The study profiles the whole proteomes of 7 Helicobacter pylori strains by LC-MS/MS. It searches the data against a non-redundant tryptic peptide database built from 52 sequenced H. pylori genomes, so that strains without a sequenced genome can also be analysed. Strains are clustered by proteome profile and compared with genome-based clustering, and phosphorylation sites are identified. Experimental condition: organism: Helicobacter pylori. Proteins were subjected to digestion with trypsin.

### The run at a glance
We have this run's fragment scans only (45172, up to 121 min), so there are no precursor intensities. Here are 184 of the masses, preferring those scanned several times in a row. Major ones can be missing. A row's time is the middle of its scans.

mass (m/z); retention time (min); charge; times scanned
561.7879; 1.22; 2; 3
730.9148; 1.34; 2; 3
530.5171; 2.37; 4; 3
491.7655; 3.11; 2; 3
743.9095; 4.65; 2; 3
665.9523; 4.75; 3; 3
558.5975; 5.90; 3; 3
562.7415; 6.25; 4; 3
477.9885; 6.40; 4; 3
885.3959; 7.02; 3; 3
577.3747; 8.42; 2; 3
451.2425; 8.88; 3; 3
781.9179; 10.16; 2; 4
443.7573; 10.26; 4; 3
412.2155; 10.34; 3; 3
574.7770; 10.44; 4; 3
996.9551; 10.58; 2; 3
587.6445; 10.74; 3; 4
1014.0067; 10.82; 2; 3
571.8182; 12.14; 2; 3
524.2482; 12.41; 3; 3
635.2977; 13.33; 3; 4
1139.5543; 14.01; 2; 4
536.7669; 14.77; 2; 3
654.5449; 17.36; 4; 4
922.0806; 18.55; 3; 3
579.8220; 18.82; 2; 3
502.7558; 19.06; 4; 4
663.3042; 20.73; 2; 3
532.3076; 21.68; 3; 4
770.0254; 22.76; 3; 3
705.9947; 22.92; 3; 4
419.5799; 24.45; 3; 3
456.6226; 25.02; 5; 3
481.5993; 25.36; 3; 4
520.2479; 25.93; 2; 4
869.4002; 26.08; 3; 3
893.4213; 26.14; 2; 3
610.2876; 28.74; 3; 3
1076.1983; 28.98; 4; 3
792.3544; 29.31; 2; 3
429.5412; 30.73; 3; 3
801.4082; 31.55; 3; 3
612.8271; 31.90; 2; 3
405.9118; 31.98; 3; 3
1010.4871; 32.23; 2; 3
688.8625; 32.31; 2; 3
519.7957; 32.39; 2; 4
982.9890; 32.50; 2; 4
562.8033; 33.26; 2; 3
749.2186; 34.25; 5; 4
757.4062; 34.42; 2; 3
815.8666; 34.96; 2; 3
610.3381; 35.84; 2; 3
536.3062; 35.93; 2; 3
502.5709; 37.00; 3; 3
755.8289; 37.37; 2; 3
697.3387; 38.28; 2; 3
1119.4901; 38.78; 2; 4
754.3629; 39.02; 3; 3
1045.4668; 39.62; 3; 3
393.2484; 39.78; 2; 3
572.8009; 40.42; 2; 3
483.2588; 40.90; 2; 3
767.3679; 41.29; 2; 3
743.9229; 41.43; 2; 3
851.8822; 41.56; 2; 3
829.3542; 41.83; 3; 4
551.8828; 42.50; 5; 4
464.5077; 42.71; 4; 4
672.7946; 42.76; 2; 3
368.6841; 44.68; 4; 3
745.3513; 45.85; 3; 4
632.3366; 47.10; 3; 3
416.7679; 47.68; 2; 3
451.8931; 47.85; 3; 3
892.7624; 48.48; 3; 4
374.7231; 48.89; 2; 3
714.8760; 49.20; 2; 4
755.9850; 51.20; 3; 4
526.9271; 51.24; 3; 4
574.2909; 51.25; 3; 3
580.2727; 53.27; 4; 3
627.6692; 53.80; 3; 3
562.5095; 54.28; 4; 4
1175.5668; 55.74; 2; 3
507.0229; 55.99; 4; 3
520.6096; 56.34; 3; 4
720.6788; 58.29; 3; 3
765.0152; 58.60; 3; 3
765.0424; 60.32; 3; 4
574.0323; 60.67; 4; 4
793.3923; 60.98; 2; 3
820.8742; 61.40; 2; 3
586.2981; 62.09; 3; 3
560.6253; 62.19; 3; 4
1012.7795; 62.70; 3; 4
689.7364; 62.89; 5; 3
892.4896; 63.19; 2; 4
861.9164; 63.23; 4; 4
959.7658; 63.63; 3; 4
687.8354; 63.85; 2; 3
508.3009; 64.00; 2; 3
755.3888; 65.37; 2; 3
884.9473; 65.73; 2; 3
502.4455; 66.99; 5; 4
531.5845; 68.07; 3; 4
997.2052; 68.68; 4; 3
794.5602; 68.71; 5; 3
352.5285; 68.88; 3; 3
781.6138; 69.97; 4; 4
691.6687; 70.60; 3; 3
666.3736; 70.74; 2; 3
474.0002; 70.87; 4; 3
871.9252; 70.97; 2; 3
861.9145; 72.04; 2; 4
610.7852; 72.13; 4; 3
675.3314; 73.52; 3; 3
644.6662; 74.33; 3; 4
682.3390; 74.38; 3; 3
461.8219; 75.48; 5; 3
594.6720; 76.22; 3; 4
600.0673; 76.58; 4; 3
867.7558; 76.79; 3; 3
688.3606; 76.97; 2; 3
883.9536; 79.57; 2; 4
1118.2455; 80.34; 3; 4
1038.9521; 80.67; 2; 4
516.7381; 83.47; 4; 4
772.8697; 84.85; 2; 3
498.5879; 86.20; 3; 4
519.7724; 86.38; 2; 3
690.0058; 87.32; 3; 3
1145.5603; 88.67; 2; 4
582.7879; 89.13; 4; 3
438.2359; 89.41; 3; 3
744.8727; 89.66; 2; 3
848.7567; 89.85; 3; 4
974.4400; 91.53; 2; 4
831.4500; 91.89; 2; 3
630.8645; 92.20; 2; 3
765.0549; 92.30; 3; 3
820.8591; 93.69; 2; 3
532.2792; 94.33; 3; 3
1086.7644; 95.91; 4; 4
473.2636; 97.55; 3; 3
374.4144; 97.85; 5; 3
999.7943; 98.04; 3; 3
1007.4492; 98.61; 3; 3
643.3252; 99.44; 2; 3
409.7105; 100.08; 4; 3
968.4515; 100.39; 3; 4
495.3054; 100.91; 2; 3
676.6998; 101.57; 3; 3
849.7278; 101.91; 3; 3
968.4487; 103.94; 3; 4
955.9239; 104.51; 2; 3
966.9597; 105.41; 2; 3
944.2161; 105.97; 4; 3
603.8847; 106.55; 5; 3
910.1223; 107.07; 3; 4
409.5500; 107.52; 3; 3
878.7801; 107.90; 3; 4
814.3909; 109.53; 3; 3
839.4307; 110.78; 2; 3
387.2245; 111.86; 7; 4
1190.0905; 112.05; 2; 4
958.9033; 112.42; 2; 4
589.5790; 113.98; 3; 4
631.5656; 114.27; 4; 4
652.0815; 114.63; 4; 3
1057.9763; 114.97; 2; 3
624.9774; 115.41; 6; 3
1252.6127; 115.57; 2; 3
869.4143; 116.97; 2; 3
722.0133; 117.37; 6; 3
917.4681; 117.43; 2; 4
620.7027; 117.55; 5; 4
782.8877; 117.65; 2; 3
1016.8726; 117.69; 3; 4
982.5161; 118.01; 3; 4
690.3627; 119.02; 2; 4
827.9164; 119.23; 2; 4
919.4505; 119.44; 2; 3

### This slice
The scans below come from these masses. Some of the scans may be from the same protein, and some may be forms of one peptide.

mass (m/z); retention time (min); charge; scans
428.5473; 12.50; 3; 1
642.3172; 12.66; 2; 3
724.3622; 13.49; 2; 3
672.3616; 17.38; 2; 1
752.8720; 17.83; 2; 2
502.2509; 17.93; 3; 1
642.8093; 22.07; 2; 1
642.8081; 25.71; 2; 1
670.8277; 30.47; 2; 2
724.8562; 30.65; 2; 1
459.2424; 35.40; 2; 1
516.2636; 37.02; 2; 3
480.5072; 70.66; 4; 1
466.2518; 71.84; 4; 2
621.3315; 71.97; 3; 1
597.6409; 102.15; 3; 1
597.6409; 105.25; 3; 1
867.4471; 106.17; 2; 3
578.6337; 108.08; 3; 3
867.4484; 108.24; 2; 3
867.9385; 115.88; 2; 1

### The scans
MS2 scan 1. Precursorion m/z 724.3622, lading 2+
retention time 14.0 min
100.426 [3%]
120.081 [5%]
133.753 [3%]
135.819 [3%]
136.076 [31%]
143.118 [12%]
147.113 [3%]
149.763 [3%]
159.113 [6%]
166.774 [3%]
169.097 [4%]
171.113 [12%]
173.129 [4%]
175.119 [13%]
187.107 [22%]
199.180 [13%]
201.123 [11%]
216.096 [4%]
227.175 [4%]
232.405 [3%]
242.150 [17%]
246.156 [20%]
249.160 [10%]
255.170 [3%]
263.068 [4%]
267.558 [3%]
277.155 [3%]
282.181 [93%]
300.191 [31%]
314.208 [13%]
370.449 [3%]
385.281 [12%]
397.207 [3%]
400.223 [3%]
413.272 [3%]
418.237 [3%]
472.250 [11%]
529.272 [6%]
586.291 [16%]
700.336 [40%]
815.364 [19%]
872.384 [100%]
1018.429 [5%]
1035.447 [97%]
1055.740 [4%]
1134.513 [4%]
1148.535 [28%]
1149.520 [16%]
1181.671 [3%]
Annotation:
ion	m/z
imm(Y)	136.076
a2	159.113
b2-H2O	169.097
internal SL-CO	173.129
y1	175.119
b2	187.107
internal LL-CO	199.180
internal SL	201.123
internal LL	227.175
y2	246.156
internal LY-CO	249.160
internal LY	277.155
b3-H2O	282.181
b3	300.191
internal SLL	314.208
a4	385.281
b4	413.272
y4	472.250
y5	529.272
y6	586.291
y7	700.336
y8	815.364
y9	872.384
y10-NH3	1018.429
y10	1035.447
y11	1148.535
First choice: VSLLYGDNGGPEAR [firm, 99%]
Source protein: Cag pathogenicity island protein (cagA, Q9RF16)

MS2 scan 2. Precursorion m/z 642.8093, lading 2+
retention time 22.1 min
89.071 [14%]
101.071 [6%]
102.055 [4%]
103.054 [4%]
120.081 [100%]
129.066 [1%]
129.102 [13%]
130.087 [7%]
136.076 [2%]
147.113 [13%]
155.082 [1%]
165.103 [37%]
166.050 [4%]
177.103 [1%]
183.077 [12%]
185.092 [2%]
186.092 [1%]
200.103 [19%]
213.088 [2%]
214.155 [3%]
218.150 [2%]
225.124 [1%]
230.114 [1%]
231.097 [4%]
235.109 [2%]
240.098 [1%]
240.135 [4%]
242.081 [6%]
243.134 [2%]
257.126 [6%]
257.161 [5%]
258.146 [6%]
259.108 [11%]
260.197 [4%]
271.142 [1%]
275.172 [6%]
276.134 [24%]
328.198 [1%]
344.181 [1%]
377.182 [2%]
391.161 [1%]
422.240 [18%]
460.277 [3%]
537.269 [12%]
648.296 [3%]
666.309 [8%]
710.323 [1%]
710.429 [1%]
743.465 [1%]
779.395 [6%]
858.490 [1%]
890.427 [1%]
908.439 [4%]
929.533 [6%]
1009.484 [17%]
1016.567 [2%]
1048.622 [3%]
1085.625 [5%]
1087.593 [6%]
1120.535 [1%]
Annotation:
ion	m/z
imm(Q)	101.071
imm(E)	102.055
imm(F)	120.081
y1-H2O	129.102
y1-NH3	130.087
y1	147.113
internal TE-H2O	213.088
internal EI-H2O	225.124
internal QT	230.114
internal TE	231.097
internal EI	243.134
y2-H2O	257.161
y2-NH3	258.146
b2-NH3	259.108
y2	275.172
b2	276.134
internal TEI	344.181
b3	377.182
internal DFQ	391.161
y3	422.240
y4	537.269
y5-H2O	648.296
y5	666.309
y6	779.395
y7-H2O	890.427
y7	908.439
y8	1009.484
First choice: FQTEIEDFQK [firm, 99%]
Source protein: Cag pathogenicity island protein (cagA, Q9RF16) (or a close relative)
Another precursor seems to contribute: AQGVADAIVIEAK, charge 2, m/z 642.86; its peaks: b2 200.103, y2 218.150, b3 257.126, y4 460.277, y7 743.465, y8 858.490, y9 929.533, y11 1085.625

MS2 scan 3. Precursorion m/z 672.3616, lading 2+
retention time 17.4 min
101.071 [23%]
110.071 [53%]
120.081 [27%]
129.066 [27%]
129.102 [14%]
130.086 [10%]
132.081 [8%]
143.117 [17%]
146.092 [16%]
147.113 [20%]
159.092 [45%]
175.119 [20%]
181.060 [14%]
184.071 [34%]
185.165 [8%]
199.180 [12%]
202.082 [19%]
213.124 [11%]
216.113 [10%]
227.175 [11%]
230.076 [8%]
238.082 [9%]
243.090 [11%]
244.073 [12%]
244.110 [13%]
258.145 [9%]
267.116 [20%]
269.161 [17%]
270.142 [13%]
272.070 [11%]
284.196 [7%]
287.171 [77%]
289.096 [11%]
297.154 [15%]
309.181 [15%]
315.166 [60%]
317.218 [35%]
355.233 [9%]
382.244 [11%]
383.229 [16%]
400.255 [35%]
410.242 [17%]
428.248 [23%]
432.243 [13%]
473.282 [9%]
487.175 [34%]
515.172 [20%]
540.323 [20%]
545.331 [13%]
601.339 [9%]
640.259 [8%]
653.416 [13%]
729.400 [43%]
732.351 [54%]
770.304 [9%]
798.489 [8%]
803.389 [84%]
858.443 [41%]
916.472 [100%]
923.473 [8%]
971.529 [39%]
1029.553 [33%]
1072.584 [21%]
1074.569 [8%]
Annotation:
ion	m/z
y1-H2O	129.102
y1-NH3	130.086
y1	147.113
b3-H2O	184.071
b3	202.082
internal SGL	258.145
internal GLI	284.196
a4	287.171
b4-H2O	297.154
b4	315.166
y3	317.218
internal IIAG	355.233
a5	400.255
b5-H2O	410.242
b5	428.248
y4	432.243
y7	732.351
y8	803.389
y9	916.472
y10	1029.553
First choice: GSGLIIAGNEDGIK [firm, 99%]
Source protein: Cag pathogenicity island protein (cagA, Q9RF16)

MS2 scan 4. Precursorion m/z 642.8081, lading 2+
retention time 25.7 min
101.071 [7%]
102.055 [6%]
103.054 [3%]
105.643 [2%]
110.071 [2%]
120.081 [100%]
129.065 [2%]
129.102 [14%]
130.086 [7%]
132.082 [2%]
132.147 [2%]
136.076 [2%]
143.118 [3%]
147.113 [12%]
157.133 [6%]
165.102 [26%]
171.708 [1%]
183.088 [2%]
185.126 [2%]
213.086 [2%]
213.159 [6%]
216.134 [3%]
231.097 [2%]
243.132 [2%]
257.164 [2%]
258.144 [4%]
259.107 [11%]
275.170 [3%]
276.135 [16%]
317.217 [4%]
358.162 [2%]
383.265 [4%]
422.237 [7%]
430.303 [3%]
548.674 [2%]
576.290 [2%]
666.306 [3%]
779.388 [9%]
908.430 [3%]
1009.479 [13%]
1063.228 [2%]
The same precursor as scan 2, but 4 min later. Shared peaks include that scan's b2, y1, y2, y3, y5, y6, y7 and y8.
Annotation:
ion	m/z
imm(Q)	101.071
imm(E)	102.055
imm(F)	120.081
y1-H2O	129.102
y1-NH3	130.086
y1	147.113
internal TE-H2O	213.086
internal TE	231.097
internal EI	243.132
y2-NH3	258.144
b2-NH3	259.107
y2	275.170
b2	276.135
internal IED	358.162
y3	422.237
y5	666.306
y6	779.388
y7	908.430
y8	1009.479
First choice: FQTEIEDFQK [firm, 99%]
Source protein: Cag pathogenicity island protein (cagA, Q9RF16) (or a close relative)

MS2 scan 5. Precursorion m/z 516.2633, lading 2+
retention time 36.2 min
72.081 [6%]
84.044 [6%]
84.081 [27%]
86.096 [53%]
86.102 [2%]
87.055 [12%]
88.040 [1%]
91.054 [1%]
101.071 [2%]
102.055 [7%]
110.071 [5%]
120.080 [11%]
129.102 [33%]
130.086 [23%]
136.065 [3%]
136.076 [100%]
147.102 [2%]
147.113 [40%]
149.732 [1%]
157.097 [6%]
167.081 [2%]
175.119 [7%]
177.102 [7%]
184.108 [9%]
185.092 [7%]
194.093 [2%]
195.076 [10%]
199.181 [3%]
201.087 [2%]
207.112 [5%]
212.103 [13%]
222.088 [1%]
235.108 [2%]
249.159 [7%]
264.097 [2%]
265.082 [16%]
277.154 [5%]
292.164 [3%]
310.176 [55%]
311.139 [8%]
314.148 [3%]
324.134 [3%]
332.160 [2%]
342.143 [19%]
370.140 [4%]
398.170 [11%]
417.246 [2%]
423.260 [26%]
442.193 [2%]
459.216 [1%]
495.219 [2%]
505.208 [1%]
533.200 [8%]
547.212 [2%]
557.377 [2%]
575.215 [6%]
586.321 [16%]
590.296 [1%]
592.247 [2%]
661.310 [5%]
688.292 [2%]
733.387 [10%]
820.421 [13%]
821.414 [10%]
Annotation:
ion	m/z
imm(K-NH3)	84.081
imm(L/I)	86.096
a1	87.055
imm(F)	120.080
y1-H2O	129.102
y1-NH3	130.086
imm(Y)	136.076
y1	147.113
internal PS-CO	157.097
internal PS-H2O	167.081
a2	184.108
internal PS	185.092
b2-H2O	194.093
b2-NH3	195.076
internal SF-CO	207.112
b2	212.103
internal SF	235.108
internal YL-CO	249.159
internal YL	277.154
y2-H2O	292.164
y2	310.176
internal FY	311.139
internal PSF-H2O	314.148
internal PSF	332.160
internal SFY	398.170
y3	423.260
internal PSFY	495.219
y4	586.321
y5	733.387
y6	820.421
First choice: NPSFYLYK [firm, 99%]
Source protein: Cag pathogenicity island protein (cagA, Q9RF16)

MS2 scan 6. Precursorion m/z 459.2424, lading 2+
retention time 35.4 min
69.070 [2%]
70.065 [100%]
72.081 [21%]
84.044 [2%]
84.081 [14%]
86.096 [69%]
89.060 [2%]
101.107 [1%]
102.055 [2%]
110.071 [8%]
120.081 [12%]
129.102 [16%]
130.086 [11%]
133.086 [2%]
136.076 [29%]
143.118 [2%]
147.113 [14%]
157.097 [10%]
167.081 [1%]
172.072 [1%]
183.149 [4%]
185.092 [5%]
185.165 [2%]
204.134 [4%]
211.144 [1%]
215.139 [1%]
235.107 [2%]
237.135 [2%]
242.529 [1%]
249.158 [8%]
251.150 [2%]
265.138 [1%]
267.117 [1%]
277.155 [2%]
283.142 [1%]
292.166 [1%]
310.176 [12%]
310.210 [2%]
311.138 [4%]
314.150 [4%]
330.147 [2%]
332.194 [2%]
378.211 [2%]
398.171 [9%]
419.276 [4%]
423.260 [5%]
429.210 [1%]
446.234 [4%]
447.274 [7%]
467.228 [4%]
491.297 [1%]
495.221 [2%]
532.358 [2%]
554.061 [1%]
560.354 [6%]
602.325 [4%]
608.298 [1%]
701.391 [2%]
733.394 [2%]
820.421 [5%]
Compared with scan 5, this peptide measures about 114.04 Da lighter. Recurring here: scan 5's y1, y2, y3, y5 and y6.
Annotation:
ion	m/z
imm(P)	70.065
imm(K-NH3)	84.081
imm(L/I)	86.096
imm(K)	101.107
imm(F)	120.081
y1-H2O	129.102
y1-NH3	130.086
imm(Y)	136.076
y1	147.113
a2	157.097
b2-H2O	167.081
b2	185.092
internal SF	235.107
internal YL-CO	249.158
internal YL	277.155
internal FY-CO	283.142
y2-H2O	292.166
y2	310.176
internal FY	311.138
b3-H2O	314.150
internal SFY	398.171
y3	423.260
a4	467.228
b4	495.221
y5	733.394
y6	820.421
First choice: PSFYLYK [firm, 98%]
Source protein: Cag pathogenicity island protein (cagA, Q9RF16)

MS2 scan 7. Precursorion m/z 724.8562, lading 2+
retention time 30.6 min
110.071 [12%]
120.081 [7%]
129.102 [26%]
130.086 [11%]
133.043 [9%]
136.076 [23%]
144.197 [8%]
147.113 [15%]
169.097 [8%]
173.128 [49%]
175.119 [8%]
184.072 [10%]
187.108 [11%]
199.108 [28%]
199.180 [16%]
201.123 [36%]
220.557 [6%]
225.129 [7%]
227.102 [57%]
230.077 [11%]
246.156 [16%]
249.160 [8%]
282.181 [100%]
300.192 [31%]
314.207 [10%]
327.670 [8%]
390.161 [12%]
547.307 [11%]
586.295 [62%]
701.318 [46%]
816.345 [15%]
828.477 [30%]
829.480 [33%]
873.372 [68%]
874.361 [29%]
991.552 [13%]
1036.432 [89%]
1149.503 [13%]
Relative to scan 1, the neutral mass is about 0.99 Da heavier. Shared peaks include that scan's b2, b3, y1, y2 and y6. Moved by the same mass: scan 1's y7 to 701.318, y8 to 816.345, y9 to 873.372, y10 to 1036.432, y11 to 1149.503.
Annotation:
ion	m/z
imm(Y)	136.076
b2-H2O	169.097
internal SL-CO	173.128
y1	175.119
b2	187.108
internal PE-CO	199.108
internal SL	201.123
internal PE	227.102
internal N[+0.9840]GG	230.077
y2	246.156
b3-H2O	282.181
b3	300.192
internal SLL	314.207
y6	586.295
y7	701.318
y8	816.345
y9	873.372
y10	1036.432
y11	1149.503
First choice: VSLLYGDN[+0.9840]GGPEAR [firm, 99%]
Source protein: Cag pathogenicity island protein (cagA, Q9RF16)

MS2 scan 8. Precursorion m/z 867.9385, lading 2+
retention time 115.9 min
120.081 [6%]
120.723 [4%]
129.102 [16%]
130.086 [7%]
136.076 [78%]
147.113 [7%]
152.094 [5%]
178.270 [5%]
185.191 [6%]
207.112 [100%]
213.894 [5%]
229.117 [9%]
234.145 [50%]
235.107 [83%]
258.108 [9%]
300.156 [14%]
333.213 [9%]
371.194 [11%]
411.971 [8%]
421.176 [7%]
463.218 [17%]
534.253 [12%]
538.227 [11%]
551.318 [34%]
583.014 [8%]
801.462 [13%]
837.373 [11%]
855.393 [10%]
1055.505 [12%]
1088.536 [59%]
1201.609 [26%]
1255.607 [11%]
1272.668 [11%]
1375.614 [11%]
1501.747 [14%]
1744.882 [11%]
Annotation:
ion	m/z
imm(F)	120.081
y1-H2O	129.102
y1-NH3	130.086
imm(Y)	136.076
y1	147.113
a2	207.112
internal LD	229.117
y2	234.145
b2	235.107
internal LDA	300.156
y3	333.213
b4	463.218
b5	534.253
y5	551.318
y7	801.462
y10	1088.536
y11	1201.609
b12	1255.607
y12	1272.668
b14	1501.747
First choice: AYLDALGN[+0.9840]DHIAFVSK [good, 95%]
Source protein: Cag pathogenicity island protein (cagA, Q9RF16)

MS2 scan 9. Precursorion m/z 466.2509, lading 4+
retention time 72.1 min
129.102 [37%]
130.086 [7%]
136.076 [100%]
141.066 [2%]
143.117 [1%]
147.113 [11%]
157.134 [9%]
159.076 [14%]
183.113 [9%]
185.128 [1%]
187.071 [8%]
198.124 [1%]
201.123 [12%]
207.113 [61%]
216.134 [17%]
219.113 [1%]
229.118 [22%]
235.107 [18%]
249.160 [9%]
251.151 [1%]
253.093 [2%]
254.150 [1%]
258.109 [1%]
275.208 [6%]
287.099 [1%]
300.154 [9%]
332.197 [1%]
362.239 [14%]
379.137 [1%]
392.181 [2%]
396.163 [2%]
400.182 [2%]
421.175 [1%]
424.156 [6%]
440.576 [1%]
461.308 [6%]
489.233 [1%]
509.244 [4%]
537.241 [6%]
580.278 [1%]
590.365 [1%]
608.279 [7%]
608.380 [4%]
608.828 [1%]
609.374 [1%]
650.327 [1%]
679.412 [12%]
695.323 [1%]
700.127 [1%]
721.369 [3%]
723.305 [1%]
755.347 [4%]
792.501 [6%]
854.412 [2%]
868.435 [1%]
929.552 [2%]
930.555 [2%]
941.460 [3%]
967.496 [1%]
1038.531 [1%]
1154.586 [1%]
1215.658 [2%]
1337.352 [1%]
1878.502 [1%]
Compared with scan 8, this peptide measures about 127.11 Da heavier. Shared peaks include scan 8's b2 and y1. Moved by the same mass: scan 8's y10 to 1215.658 (y11 here).
Annotation:
ion	m/z
y1-H2O	129.102
y1-NH3	130.086
imm(Y)	136.076
y1	147.113
internal AL-CO	157.134
internal DA-CO	159.076
internal AL	185.128
internal DA	187.071
internal SK-H2O	198.124
internal LD-CO	201.123
a2	207.113
internal SK	216.134
internal AF	219.113
internal LD	229.118
b2	235.107
internal HI	251.151
internal DH	253.093
y2	275.208
internal GND	287.099
internal LDA	300.154
internal IAF	332.197
y3	362.239
internal YLD	392.181
internal LGND	400.182
internal GNDH	424.156
y4	461.308
y5-H2O	590.365
y5	608.380
y6	679.412
y7	792.501
y8	929.552
y11	1215.658
First choice: AYLDALGNDHIAFVSKK [firm, 99%]
Source protein: Cag pathogenicity island protein (cagA, Q9RF16)

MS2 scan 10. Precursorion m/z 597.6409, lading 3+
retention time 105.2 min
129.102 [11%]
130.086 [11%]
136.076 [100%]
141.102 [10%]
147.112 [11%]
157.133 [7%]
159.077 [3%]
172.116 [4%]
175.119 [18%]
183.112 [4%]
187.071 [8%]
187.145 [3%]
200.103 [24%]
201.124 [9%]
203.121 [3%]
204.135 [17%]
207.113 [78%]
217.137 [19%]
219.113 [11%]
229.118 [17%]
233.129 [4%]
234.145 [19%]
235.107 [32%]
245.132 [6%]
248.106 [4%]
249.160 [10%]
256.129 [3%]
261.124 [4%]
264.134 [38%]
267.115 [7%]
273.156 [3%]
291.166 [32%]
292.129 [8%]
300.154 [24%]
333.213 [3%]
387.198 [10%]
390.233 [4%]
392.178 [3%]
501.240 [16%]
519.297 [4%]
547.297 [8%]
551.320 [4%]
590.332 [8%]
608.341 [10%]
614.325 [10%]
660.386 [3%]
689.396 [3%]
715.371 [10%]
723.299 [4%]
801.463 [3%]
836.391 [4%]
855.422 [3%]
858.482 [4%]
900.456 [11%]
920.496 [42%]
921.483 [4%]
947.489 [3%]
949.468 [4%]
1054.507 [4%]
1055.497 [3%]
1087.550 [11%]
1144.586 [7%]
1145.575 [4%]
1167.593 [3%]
Annotation:
ion	m/z
y1-H2O	129.102
y1-NH3	130.086
imm(Y)	136.076
y1	147.112
a2	207.113
y2	234.145
b2	235.107
internal LDA	300.154
y3	333.213
internal YLD	392.178
y5	551.320
y7	858.482
y9	1087.550
y10	1144.586
First choice: AYLDALGNDH[+57.0215]IAFVSK [speculative, 20%]; or [+57.0215]-AYLDALGNDHIAFVSK [speculative, 5%]; or AYLDALGND[+57.0215]HIAFVSK [speculative, 5%]; or other [fair, 70%]
Too few site-determining ions to place the modification firmly.
Source protein: Cag pathogenicity island protein (cagA, Q9RF16), if the peptide is right

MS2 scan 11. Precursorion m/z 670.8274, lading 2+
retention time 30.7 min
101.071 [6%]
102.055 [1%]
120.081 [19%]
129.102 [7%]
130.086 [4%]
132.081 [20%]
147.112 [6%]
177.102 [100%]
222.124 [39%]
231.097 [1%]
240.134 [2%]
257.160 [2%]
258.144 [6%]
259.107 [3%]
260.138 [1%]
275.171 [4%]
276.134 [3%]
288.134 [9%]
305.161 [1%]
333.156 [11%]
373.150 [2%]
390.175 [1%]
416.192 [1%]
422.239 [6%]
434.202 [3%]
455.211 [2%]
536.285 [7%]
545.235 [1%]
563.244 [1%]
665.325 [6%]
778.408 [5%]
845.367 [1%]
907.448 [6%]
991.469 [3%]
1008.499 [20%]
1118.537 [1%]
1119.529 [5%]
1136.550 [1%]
Annotation:
ion	m/z
imm(Q)	101.071
imm(E)	102.055
imm(F)	120.081
y1-H2O	129.102
y1-NH3	130.086
y1	147.112
a1	177.102
internal TE	231.097
y2-H2O	257.160
y2-NH3	258.144
y2	275.171
internal FQ	276.134
a2	305.161
b2	333.156
internal NFQ	390.175
b3-H2O	416.192
y3	422.239
b3	434.202
y4	536.285
b4-H2O	545.235
b4	563.244
y5	665.325
y6	778.408
y7	907.448
y8-NH3	991.469
y8	1008.499
y9-H2O	1118.537
y9-NH3	1119.529
y9	1136.550
First choice: [+57.0215]-FQTEIENFQK [good, 85%]; or other [speculative, 15%]
Source protein: Cag pathogenicity island protein (cagA, Q9RF16)

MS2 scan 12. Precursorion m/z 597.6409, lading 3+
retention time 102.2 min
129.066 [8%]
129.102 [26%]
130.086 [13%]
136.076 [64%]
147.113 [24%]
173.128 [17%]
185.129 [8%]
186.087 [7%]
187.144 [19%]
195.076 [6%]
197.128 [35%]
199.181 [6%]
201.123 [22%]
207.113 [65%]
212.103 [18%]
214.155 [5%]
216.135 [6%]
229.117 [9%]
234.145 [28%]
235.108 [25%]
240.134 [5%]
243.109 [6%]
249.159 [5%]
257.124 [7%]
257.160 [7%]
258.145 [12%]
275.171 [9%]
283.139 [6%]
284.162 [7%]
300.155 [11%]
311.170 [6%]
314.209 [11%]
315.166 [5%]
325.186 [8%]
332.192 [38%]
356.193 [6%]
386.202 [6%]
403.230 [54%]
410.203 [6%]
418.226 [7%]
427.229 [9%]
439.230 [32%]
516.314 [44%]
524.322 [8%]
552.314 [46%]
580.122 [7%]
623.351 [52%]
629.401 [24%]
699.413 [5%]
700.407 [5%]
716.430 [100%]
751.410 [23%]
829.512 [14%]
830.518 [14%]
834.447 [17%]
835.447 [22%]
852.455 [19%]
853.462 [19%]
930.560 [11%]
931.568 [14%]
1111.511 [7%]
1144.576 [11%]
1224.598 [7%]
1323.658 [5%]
Annotation:
ion	m/z
y1-H2O	129.102
y1-NH3	130.086
imm(Y)	136.076
y1	147.113
a2	207.113
y2-H2O	216.135
y2	234.145
b2	235.108
internal LDA	300.155
internal ALGN	356.193
y10	1144.576
First choice: AYLDALGNDH[+57.0215]IAFVSK [speculative, 30%]; or AYLDALGND[+57.0215]HIAFVSK [speculative, 10%]; or other [tentative, 60%]
Too few site-determining ions to place the modification firmly.
Source protein: Cag pathogenicity island protein (cagA, Q9RF16), if the peptide is right

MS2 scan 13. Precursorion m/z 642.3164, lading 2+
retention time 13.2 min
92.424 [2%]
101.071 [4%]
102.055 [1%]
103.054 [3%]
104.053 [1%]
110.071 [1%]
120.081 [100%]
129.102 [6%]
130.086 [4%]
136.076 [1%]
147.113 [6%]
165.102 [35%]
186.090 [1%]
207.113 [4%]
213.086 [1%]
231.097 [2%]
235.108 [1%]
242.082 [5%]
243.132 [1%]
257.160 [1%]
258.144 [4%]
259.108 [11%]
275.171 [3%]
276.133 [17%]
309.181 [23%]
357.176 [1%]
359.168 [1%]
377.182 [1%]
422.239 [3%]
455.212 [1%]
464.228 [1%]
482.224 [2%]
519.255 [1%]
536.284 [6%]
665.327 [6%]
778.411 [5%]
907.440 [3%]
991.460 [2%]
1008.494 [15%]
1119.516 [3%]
Against scan 11, this peptide measures about 57.02 Da lighter. Recurring here: that scan's y1, y2, y3, y4, y5, y6, y7 and y8. Shifted by that mass: that scan's b2 to 276.133, b3 to 377.182.
Annotation:
ion	m/z
imm(Q)	101.071
imm(E)	102.055
imm(F)	120.081
y1-H2O	129.102
y1-NH3	130.086
y1	147.113
internal TE-H2O	213.086
internal TE	231.097
internal EI	243.132
y2-H2O	257.160
y2-NH3	258.144
b2-NH3	259.108
y2	275.171
b2	276.133
internal IEN	357.176
b3-H2O	359.168
b3	377.182
y3	422.239
y4-NH3	519.255
y4	536.284
y5	665.327
y6	778.411
y7	907.440
b8-H2O	991.460
y8	1008.494
b9-H2O	1119.516
First choice: FQTEIENFQK [firm, 99%]
Source protein: Cag pathogenicity island protein (cagA, Q9RF16)

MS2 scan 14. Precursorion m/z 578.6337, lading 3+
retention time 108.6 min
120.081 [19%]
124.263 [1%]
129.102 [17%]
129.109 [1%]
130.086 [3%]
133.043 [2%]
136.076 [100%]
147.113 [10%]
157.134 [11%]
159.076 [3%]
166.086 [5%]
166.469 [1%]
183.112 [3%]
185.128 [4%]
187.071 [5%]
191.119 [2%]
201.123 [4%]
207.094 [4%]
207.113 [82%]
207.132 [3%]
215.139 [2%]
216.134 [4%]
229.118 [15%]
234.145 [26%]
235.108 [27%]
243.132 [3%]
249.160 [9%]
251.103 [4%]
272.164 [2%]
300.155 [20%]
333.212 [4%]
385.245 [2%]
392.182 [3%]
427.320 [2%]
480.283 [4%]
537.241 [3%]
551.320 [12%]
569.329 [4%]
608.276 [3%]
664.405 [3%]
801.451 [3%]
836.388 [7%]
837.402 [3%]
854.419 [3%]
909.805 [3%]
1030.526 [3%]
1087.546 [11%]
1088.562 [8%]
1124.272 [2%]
Against scan 8, this peptide measures about 0.98 Da lighter. Shared peaks include that scan's b2, y1, y2, y3, y5 and y7. Shifted by that mass: scan 8's y10 to 1087.546.
Annotation:
ion	m/z
imm(F)	120.081
y1-H2O	129.102
y1-NH3	130.086
imm(Y)	136.076
y1	147.113
internal AL-CO	157.134
internal DA-CO	159.076
internal AL	185.128
internal DA	187.071
internal LD-CO	201.123
a2	207.113
y2-H2O	216.134
internal LD	229.118
y2	234.145
b2	235.108
internal LDA	300.155
y3	333.212
internal YLD	392.182
y4	480.283
y5	551.320
y6	664.405
y7	801.451
y9	1030.526
y10	1087.546
First choice: AYLDALGNDHIAFVSK [firm, 99%]
Source protein: Cag pathogenicity island protein (cagA, Q9RF16)

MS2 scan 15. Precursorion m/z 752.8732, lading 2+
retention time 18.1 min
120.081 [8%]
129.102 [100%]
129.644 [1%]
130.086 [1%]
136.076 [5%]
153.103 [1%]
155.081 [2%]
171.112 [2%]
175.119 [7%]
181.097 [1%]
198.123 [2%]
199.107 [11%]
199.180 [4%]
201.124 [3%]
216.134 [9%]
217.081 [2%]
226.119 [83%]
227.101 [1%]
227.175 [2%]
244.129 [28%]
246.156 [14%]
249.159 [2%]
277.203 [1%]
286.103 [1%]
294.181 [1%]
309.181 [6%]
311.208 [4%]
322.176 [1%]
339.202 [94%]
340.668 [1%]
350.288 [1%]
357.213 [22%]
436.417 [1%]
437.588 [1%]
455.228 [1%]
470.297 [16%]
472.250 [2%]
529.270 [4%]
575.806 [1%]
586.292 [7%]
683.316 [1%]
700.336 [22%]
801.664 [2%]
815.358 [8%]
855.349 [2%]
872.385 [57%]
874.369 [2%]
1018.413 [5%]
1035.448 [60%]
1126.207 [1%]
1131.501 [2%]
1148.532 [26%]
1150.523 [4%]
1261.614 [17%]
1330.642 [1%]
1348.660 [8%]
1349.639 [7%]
Against scan 1, this peptide measures about 57.02 Da heavier. Recurring here: scan 1's y4, y5, y6, y7, y8, y9, y10 and y11. Moved by the same mass: scan 1's b2 to 244.129, b3 to 357.213, b4 to 470.297.
Annotation:
ion	m/z
a1	129.102
imm(Y)	136.076
internal GP	155.081
y1	175.119
internal PE-CO	199.107
internal LL-CO	199.180
internal SL	201.124
a2	216.134
b2-H2O	226.119
internal PE	227.101
internal LL	227.175
b2	244.129
y2	246.156
b3-H2O	339.202
b3	357.213
y4-NH3	455.228
b4	470.297
y4	472.250
y5	529.270
y6	586.292
y7-NH3	683.316
y7	700.336
y8	815.358
y9	872.385
y10-NH3	1018.413
y10	1035.448
y11-NH3	1131.501
y11	1148.532
y12	1261.614
First choice: [+57.0215]-VSLLYGDNGGPEAR [fair, 75%]; or other [speculative, 25%]
Source protein: Cag pathogenicity island protein (cagA, Q9RF16), if the peptide is right

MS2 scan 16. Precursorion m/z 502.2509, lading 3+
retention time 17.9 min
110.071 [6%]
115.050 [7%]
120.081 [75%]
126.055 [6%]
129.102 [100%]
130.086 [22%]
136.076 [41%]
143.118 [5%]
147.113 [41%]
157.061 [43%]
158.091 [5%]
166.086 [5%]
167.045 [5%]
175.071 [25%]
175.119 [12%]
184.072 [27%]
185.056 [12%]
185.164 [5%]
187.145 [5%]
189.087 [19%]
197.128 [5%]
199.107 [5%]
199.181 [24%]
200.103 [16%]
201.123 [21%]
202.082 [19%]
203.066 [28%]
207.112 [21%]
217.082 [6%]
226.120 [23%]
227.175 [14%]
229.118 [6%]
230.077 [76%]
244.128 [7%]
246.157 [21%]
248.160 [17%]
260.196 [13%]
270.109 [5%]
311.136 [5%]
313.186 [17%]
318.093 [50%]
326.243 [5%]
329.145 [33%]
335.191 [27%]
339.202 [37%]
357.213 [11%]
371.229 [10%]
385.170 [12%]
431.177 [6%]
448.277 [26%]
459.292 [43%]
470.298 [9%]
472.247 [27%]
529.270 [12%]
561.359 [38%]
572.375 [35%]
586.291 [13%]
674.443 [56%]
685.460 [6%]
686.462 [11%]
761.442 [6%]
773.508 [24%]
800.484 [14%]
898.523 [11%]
Compared with scan 1, the neutral mass is about 57.02 Da heavier. The peaks in common include scan 1's y1, y2, y4, y5 and y6. Moved by the same mass: that scan's b2 to 244.128, b3 to 357.213, b4 to 470.298.
Annotation:
ion	m/z
a1	129.102
imm(Y)	136.076
y1-NH3	158.091
y1	175.119
b2-H2O	226.120
b2	244.128
y2	246.157
b3-H2O	339.202
b3	357.213
b4	470.298
y4	472.247
y5	529.270
y6	586.291
First choice: [+57.0215]-VSLLYGDNGGPEAR [fair, 70%]; or other [speculative, 30%]
Source protein: Cag pathogenicity island protein (cagA, Q9RF16), if the peptide is right

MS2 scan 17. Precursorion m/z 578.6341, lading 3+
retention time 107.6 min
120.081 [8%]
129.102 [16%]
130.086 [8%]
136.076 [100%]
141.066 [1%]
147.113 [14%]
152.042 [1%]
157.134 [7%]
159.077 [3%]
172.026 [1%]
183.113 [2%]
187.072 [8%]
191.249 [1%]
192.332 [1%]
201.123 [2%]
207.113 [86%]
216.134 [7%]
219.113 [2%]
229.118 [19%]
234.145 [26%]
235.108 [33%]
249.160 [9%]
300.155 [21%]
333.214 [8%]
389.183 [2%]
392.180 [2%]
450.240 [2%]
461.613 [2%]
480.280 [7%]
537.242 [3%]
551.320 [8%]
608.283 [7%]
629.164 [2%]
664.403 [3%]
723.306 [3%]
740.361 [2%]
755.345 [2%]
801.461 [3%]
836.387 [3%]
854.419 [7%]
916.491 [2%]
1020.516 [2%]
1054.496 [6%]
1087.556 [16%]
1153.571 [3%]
The same precursor as scan 14. The peaks in common include scan 14's y1, y2, y3, y4, y5, y6, y7 and y10.
Annotation:
ion	m/z
imm(F)	120.081
y1-H2O	129.102
y1-NH3	130.086
imm(Y)	136.076
y1	147.113
internal DA-CO	159.077
internal DA	187.072
internal LD-CO	201.123
a2	207.113
y2-H2O	216.134
internal AF	219.113
internal LD	229.118
y2	234.145
b2	235.108
internal LDA	300.155
y3	333.214
internal YLD	392.180
y4	480.280
y5	551.320
y6	664.403
y7	801.461
y8	916.491
y10	1087.556
First choice: AYLDALGNDHIAFVSK [firm, 99%]
Source protein: Cag pathogenicity island protein (cagA, Q9RF16)

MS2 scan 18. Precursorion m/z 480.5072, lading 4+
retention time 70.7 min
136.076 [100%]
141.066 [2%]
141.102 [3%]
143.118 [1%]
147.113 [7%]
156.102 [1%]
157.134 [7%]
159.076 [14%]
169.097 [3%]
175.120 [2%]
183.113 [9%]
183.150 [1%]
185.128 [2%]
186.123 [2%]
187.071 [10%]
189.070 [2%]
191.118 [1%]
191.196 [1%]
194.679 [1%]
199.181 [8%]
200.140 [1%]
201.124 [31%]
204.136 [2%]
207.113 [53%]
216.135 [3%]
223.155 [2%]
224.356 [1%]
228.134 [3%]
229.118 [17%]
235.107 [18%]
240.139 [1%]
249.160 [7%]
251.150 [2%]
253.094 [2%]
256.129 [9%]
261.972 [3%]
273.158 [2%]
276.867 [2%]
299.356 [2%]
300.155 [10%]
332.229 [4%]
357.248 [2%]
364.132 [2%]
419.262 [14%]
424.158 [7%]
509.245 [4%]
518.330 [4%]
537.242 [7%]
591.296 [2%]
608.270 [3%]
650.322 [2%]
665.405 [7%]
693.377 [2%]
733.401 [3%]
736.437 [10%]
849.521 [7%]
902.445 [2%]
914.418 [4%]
Relative to scan 9, the neutral mass is about 57.03 Da heavier. Recurring here: scan 9's b2 and y1. Shifted by that mass: scan 9's y2 to 332.229, y3 to 419.262, y4 to 518.330, y5 to 665.405, y6 to 736.437.
Annotation:
ion	m/z
imm(Y)	136.076
y1	147.113
internal AL-CO	157.134
internal DA-CO	159.076
internal AL	185.128
internal DA	187.071
internal LD-CO	201.124
a2	207.113
internal HI-CO	223.155
internal LD	229.118
b2	235.107
internal HI	251.150
internal DH	253.094
internal SK[+57.0215]	273.158
internal LDA	300.155
y2	332.229
y3	419.262
internal GNDH	424.158
y4	518.330
y5	665.405
y12++	693.377
y6	736.437
y7	849.521
First choice: AYLDALGNDHIAFVSK[+57.0215]K [fair, 65%]; or AYLDALGNDHIAFVSKK[+57.0215] [speculative, 5%]; or other [speculative, 30%]
Too few site-determining ions to place the modification firmly.
Source protein: Cag pathogenicity island protein (cagA, Q9RF16), if the peptide is right

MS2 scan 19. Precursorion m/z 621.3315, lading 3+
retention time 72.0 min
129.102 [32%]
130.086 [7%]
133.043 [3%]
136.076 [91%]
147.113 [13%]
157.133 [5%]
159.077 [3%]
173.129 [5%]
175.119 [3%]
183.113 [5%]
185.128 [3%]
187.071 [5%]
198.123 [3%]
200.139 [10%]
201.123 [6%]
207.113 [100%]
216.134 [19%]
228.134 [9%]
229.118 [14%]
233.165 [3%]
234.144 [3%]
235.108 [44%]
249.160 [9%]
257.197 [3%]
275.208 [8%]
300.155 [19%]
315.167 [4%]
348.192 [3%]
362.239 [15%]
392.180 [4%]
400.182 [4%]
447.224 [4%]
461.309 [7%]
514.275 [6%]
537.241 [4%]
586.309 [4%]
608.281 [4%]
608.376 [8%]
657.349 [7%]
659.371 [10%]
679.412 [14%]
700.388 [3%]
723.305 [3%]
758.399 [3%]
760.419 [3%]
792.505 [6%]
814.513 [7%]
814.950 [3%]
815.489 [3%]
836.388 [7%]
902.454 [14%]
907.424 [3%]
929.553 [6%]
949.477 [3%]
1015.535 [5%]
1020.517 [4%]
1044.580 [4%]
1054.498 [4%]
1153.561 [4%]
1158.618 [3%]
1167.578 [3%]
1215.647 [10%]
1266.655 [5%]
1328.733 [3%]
The same neutral mass as scan 9, in a different charge state and at about the same time. The peaks in common include that scan's y2, y3, y4, y5, y6, y7, y8 and y11.
Annotation:
ion	m/z
y1-H2O	129.102
y1-NH3	130.086
imm(Y)	136.076
y1	147.113
internal AL-CO	157.133
internal DA-CO	159.077
internal AL	185.128
internal DA	187.071
internal SK-H2O	198.123
internal LD-CO	201.123
a2	207.113
internal SK	216.134
internal LD	229.118
b2	235.108
y2-H2O	257.197
y2	275.208
internal LDA	300.155
b3	348.192
y3	362.239
internal YLD	392.180
internal LGND	400.182
y4	461.309
y5	608.376
y6	679.412
y13++	700.388
y7	792.505
y8	929.553
y9	1044.580
y10	1158.618
y11	1215.647
y12	1328.733
First choice: AYLDALGNDHIAFVSKK [firm, 99%]
Source protein: Cag pathogenicity island protein (cagA, Q9RF16)

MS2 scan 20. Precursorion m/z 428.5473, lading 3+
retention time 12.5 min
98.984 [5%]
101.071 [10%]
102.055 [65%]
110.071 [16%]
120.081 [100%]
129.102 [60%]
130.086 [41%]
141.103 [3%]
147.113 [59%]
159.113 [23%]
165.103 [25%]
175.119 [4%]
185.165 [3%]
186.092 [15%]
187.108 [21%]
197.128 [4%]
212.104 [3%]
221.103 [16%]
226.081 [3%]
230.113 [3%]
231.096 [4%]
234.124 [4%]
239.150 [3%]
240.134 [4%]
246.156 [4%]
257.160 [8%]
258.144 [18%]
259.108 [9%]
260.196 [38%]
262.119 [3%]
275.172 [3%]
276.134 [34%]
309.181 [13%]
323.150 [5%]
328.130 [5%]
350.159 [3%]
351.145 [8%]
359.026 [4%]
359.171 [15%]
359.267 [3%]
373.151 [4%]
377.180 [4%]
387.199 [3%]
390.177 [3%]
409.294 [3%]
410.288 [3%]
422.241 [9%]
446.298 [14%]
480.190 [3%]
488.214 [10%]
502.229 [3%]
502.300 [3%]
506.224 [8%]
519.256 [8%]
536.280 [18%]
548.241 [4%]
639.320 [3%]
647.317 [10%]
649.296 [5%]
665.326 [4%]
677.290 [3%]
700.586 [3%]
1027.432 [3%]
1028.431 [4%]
Same neutral mass as scan 13, at another charge. The peaks in common include that scan's b2, b3, y1, y2, y3, y4 and y5.
Annotation:
ion	m/z
imm(Q)	101.071
imm(E)	102.055
imm(F)	120.081
y1-H2O	129.102
y1-NH3	130.086
y1	147.113
internal QT-H2O	212.104
internal QT	230.113
internal TE	231.096
internal NF-CO	234.124
y2-H2O	257.160
y2-NH3	258.144
b2-NH3	259.108
internal NF	262.119
y2	275.172
b2	276.134
b3-H2O	359.171
b3	377.180
internal NFQ	390.177
y3	422.241
b4-H2O	488.214
b4	506.224
y4-NH3	519.256
y4	536.280
y5-H2O	647.317
y5	665.326
First choice: FQTEIENFQK [firm, 99%]
Source protein: Cag pathogenicity island protein (cagA, Q9RF16)

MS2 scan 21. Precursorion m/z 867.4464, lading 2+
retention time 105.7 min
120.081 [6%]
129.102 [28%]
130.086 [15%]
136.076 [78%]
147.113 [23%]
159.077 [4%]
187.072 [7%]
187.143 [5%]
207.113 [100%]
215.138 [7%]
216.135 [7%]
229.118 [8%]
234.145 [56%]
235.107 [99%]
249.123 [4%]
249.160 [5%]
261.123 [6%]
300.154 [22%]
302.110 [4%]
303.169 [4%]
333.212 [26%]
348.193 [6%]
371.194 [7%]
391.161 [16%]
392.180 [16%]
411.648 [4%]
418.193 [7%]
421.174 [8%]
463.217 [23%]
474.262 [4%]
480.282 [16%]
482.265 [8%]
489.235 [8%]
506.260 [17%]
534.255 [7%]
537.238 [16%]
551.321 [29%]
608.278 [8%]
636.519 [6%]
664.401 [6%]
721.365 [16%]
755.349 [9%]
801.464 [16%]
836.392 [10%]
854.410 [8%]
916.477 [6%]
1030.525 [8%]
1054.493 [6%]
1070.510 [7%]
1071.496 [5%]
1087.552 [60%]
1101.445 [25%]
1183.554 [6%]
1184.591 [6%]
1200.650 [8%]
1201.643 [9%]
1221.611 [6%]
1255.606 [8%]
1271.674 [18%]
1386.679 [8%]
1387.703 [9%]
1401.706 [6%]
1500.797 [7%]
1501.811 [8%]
Same neutral mass as scan 14, in a different charge state, but 3 min earlier. Recurring here: scan 14's y2, y3, y4, y5, y6, y7, y9 and y10.
Annotation:
ion	m/z
imm(F)	120.081
y1-H2O	129.102
y1-NH3	130.086
imm(Y)	136.076
y1	147.113
internal DA-CO	159.077
internal DA	187.072
a2	207.113
y2-H2O	216.135
internal LD	229.118
y2	234.145
b2	235.107
internal LDA	300.154
y3	333.212
b3	348.193
internal YLD	392.180
b4	463.217
y4	480.282
a5	506.260
b5	534.255
y5	551.321
y6	664.401
y7	801.464
y8	916.477
y9	1030.525
b10	1070.510
y10	1087.552
b11	1183.554
y11	1200.650
y11 M+1	1201.643
y12	1271.674
y13	1386.679
b13	1401.706
First choice: AYLDALGNDHIAFVSK [firm, 99%]
Source protein: Cag pathogenicity island protein (cagA, Q9RF16)

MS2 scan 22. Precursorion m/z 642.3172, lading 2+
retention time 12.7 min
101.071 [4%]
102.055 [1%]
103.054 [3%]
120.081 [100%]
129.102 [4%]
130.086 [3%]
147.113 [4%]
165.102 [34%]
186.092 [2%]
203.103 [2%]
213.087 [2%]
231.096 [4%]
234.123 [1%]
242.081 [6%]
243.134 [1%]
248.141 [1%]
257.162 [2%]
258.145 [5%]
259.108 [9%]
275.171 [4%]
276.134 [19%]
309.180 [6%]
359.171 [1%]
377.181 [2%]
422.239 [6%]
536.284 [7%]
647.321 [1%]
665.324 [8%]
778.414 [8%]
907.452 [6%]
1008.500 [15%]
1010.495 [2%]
Same neutral mass as scan 20, in a different charge state and at about the same time. Shared peaks include that scan's b2, b3, y1, y2, y3, y4 and y5.
Annotation:
ion	m/z
imm(Q)	101.071
imm(E)	102.055
imm(F)	120.081
y1-H2O	129.102
y1-NH3	130.086
y1	147.113
internal TE-CO	203.103
internal TE-H2O	213.087
internal TE	231.096
internal EI	243.134
a2	248.141
y2-H2O	257.162
y2-NH3	258.145
b2-NH3	259.108
y2	275.171
b2	276.134
b3-H2O	359.171
b3	377.181
y3	422.239
y4	536.284
y5	665.324
y6	778.414
y7	907.452
y8	1008.500
First choice: FQTEIENFQK [firm, 99%]
Source protein: Cag pathogenicity island protein (cagA, Q9RF16)

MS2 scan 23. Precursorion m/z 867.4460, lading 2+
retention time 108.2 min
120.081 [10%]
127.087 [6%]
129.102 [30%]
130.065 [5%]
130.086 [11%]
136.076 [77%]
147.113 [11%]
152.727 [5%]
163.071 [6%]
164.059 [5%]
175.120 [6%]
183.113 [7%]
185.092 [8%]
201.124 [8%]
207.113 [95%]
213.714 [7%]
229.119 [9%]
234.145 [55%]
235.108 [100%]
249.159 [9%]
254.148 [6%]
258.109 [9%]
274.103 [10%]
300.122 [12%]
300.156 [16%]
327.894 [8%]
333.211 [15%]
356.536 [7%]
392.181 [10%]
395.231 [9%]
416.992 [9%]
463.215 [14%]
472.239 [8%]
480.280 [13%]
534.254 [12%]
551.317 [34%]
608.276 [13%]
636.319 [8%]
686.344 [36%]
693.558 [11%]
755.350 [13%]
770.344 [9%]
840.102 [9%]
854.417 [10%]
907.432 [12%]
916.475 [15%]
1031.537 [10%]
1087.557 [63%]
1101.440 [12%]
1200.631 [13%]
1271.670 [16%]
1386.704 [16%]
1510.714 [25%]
The same precursor as scan 21, but 3 min later. Recurring here: scan 21's y3, y4, y5, y8, y10, y11, y12 and y13.
Annotation:
ion	m/z
imm(F)	120.081
y1-H2O	129.102
y1-NH3	130.086
imm(Y)	136.076
y1	147.113
internal LD-CO	201.124
a2	207.113
internal LD	229.119
y2	234.145
b2	235.108
internal LDA	300.156
y3	333.211
internal YLD	392.181
b4	463.215
y4	480.280
b5	534.254
y5	551.317
b7-H2O	686.344
y8	916.475
y10	1087.557
y11	1200.631
y12	1271.670
y13	1386.704
First choice: AYLDALGNDHIAFVSK [firm, 99%]
Source protein: Cag pathogenicity island protein (cagA, Q9RF16)

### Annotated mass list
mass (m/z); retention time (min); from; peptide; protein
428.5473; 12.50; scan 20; FQTEIENFQK; cagA
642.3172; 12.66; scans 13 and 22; FQTEIENFQK; cagA
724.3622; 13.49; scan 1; VSLLYGDNGGPEAR; cagA
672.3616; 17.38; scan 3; GSGLIIAGNEDGIK; cagA
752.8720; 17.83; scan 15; [+57.0215]-VSLLYGDNGGPEAR (uncertain); cagA, if the peptide is right
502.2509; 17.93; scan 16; [+57.0215]-VSLLYGDNGGPEAR (uncertain); cagA, if the peptide is right
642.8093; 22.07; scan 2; FQTEIEDFQK; cagA (or a close relative)
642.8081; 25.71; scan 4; FQTEIEDFQK; cagA (or a close relative)
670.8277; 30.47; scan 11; [+57.0215]-FQTEIENFQK; cagA
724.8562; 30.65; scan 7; VSLLYGDN[+0.9840]GGPEAR; cagA
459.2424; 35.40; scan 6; PSFYLYK; cagA
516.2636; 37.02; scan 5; NPSFYLYK; cagA
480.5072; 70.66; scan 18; AYLDALGNDHIAFVSK[+57.0215]K (uncertain); cagA, if the peptide is right
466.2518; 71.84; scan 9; AYLDALGNDHIAFVSKK; cagA
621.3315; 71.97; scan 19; AYLDALGNDHIAFVSKK; cagA
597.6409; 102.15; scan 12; AYLDALGNDH[+57.0215]IAFVSK (only a guess); cagA, if the peptide is right
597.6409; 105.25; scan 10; AYLDALGNDH[+57.0215]IAFVSK (only a guess); cagA, if the peptide is right
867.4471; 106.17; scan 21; AYLDALGNDHIAFVSK; cagA
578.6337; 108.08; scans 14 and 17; AYLDALGNDHIAFVSK; cagA
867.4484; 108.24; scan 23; AYLDALGNDHIAFVSK; cagA
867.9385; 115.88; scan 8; AYLDALGN[+0.9840]DHIAFVSK; cagA

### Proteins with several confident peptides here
- Scans 1, 2, 3, 4, 5, 6, 7, 8, 9, 11, 13, 14, 17, 19, 20, 21, 22 and 23: 8 peptides of Cag pathogenicity island protein (cagA, Q9RF16). These scans cover residues 316-329, 357-378, 422-431 and 435-451 of its 1173 residues. 1 of the peptides could also come from a close relative. Scans 10, 12, 15, 16 and 18 may belong here too.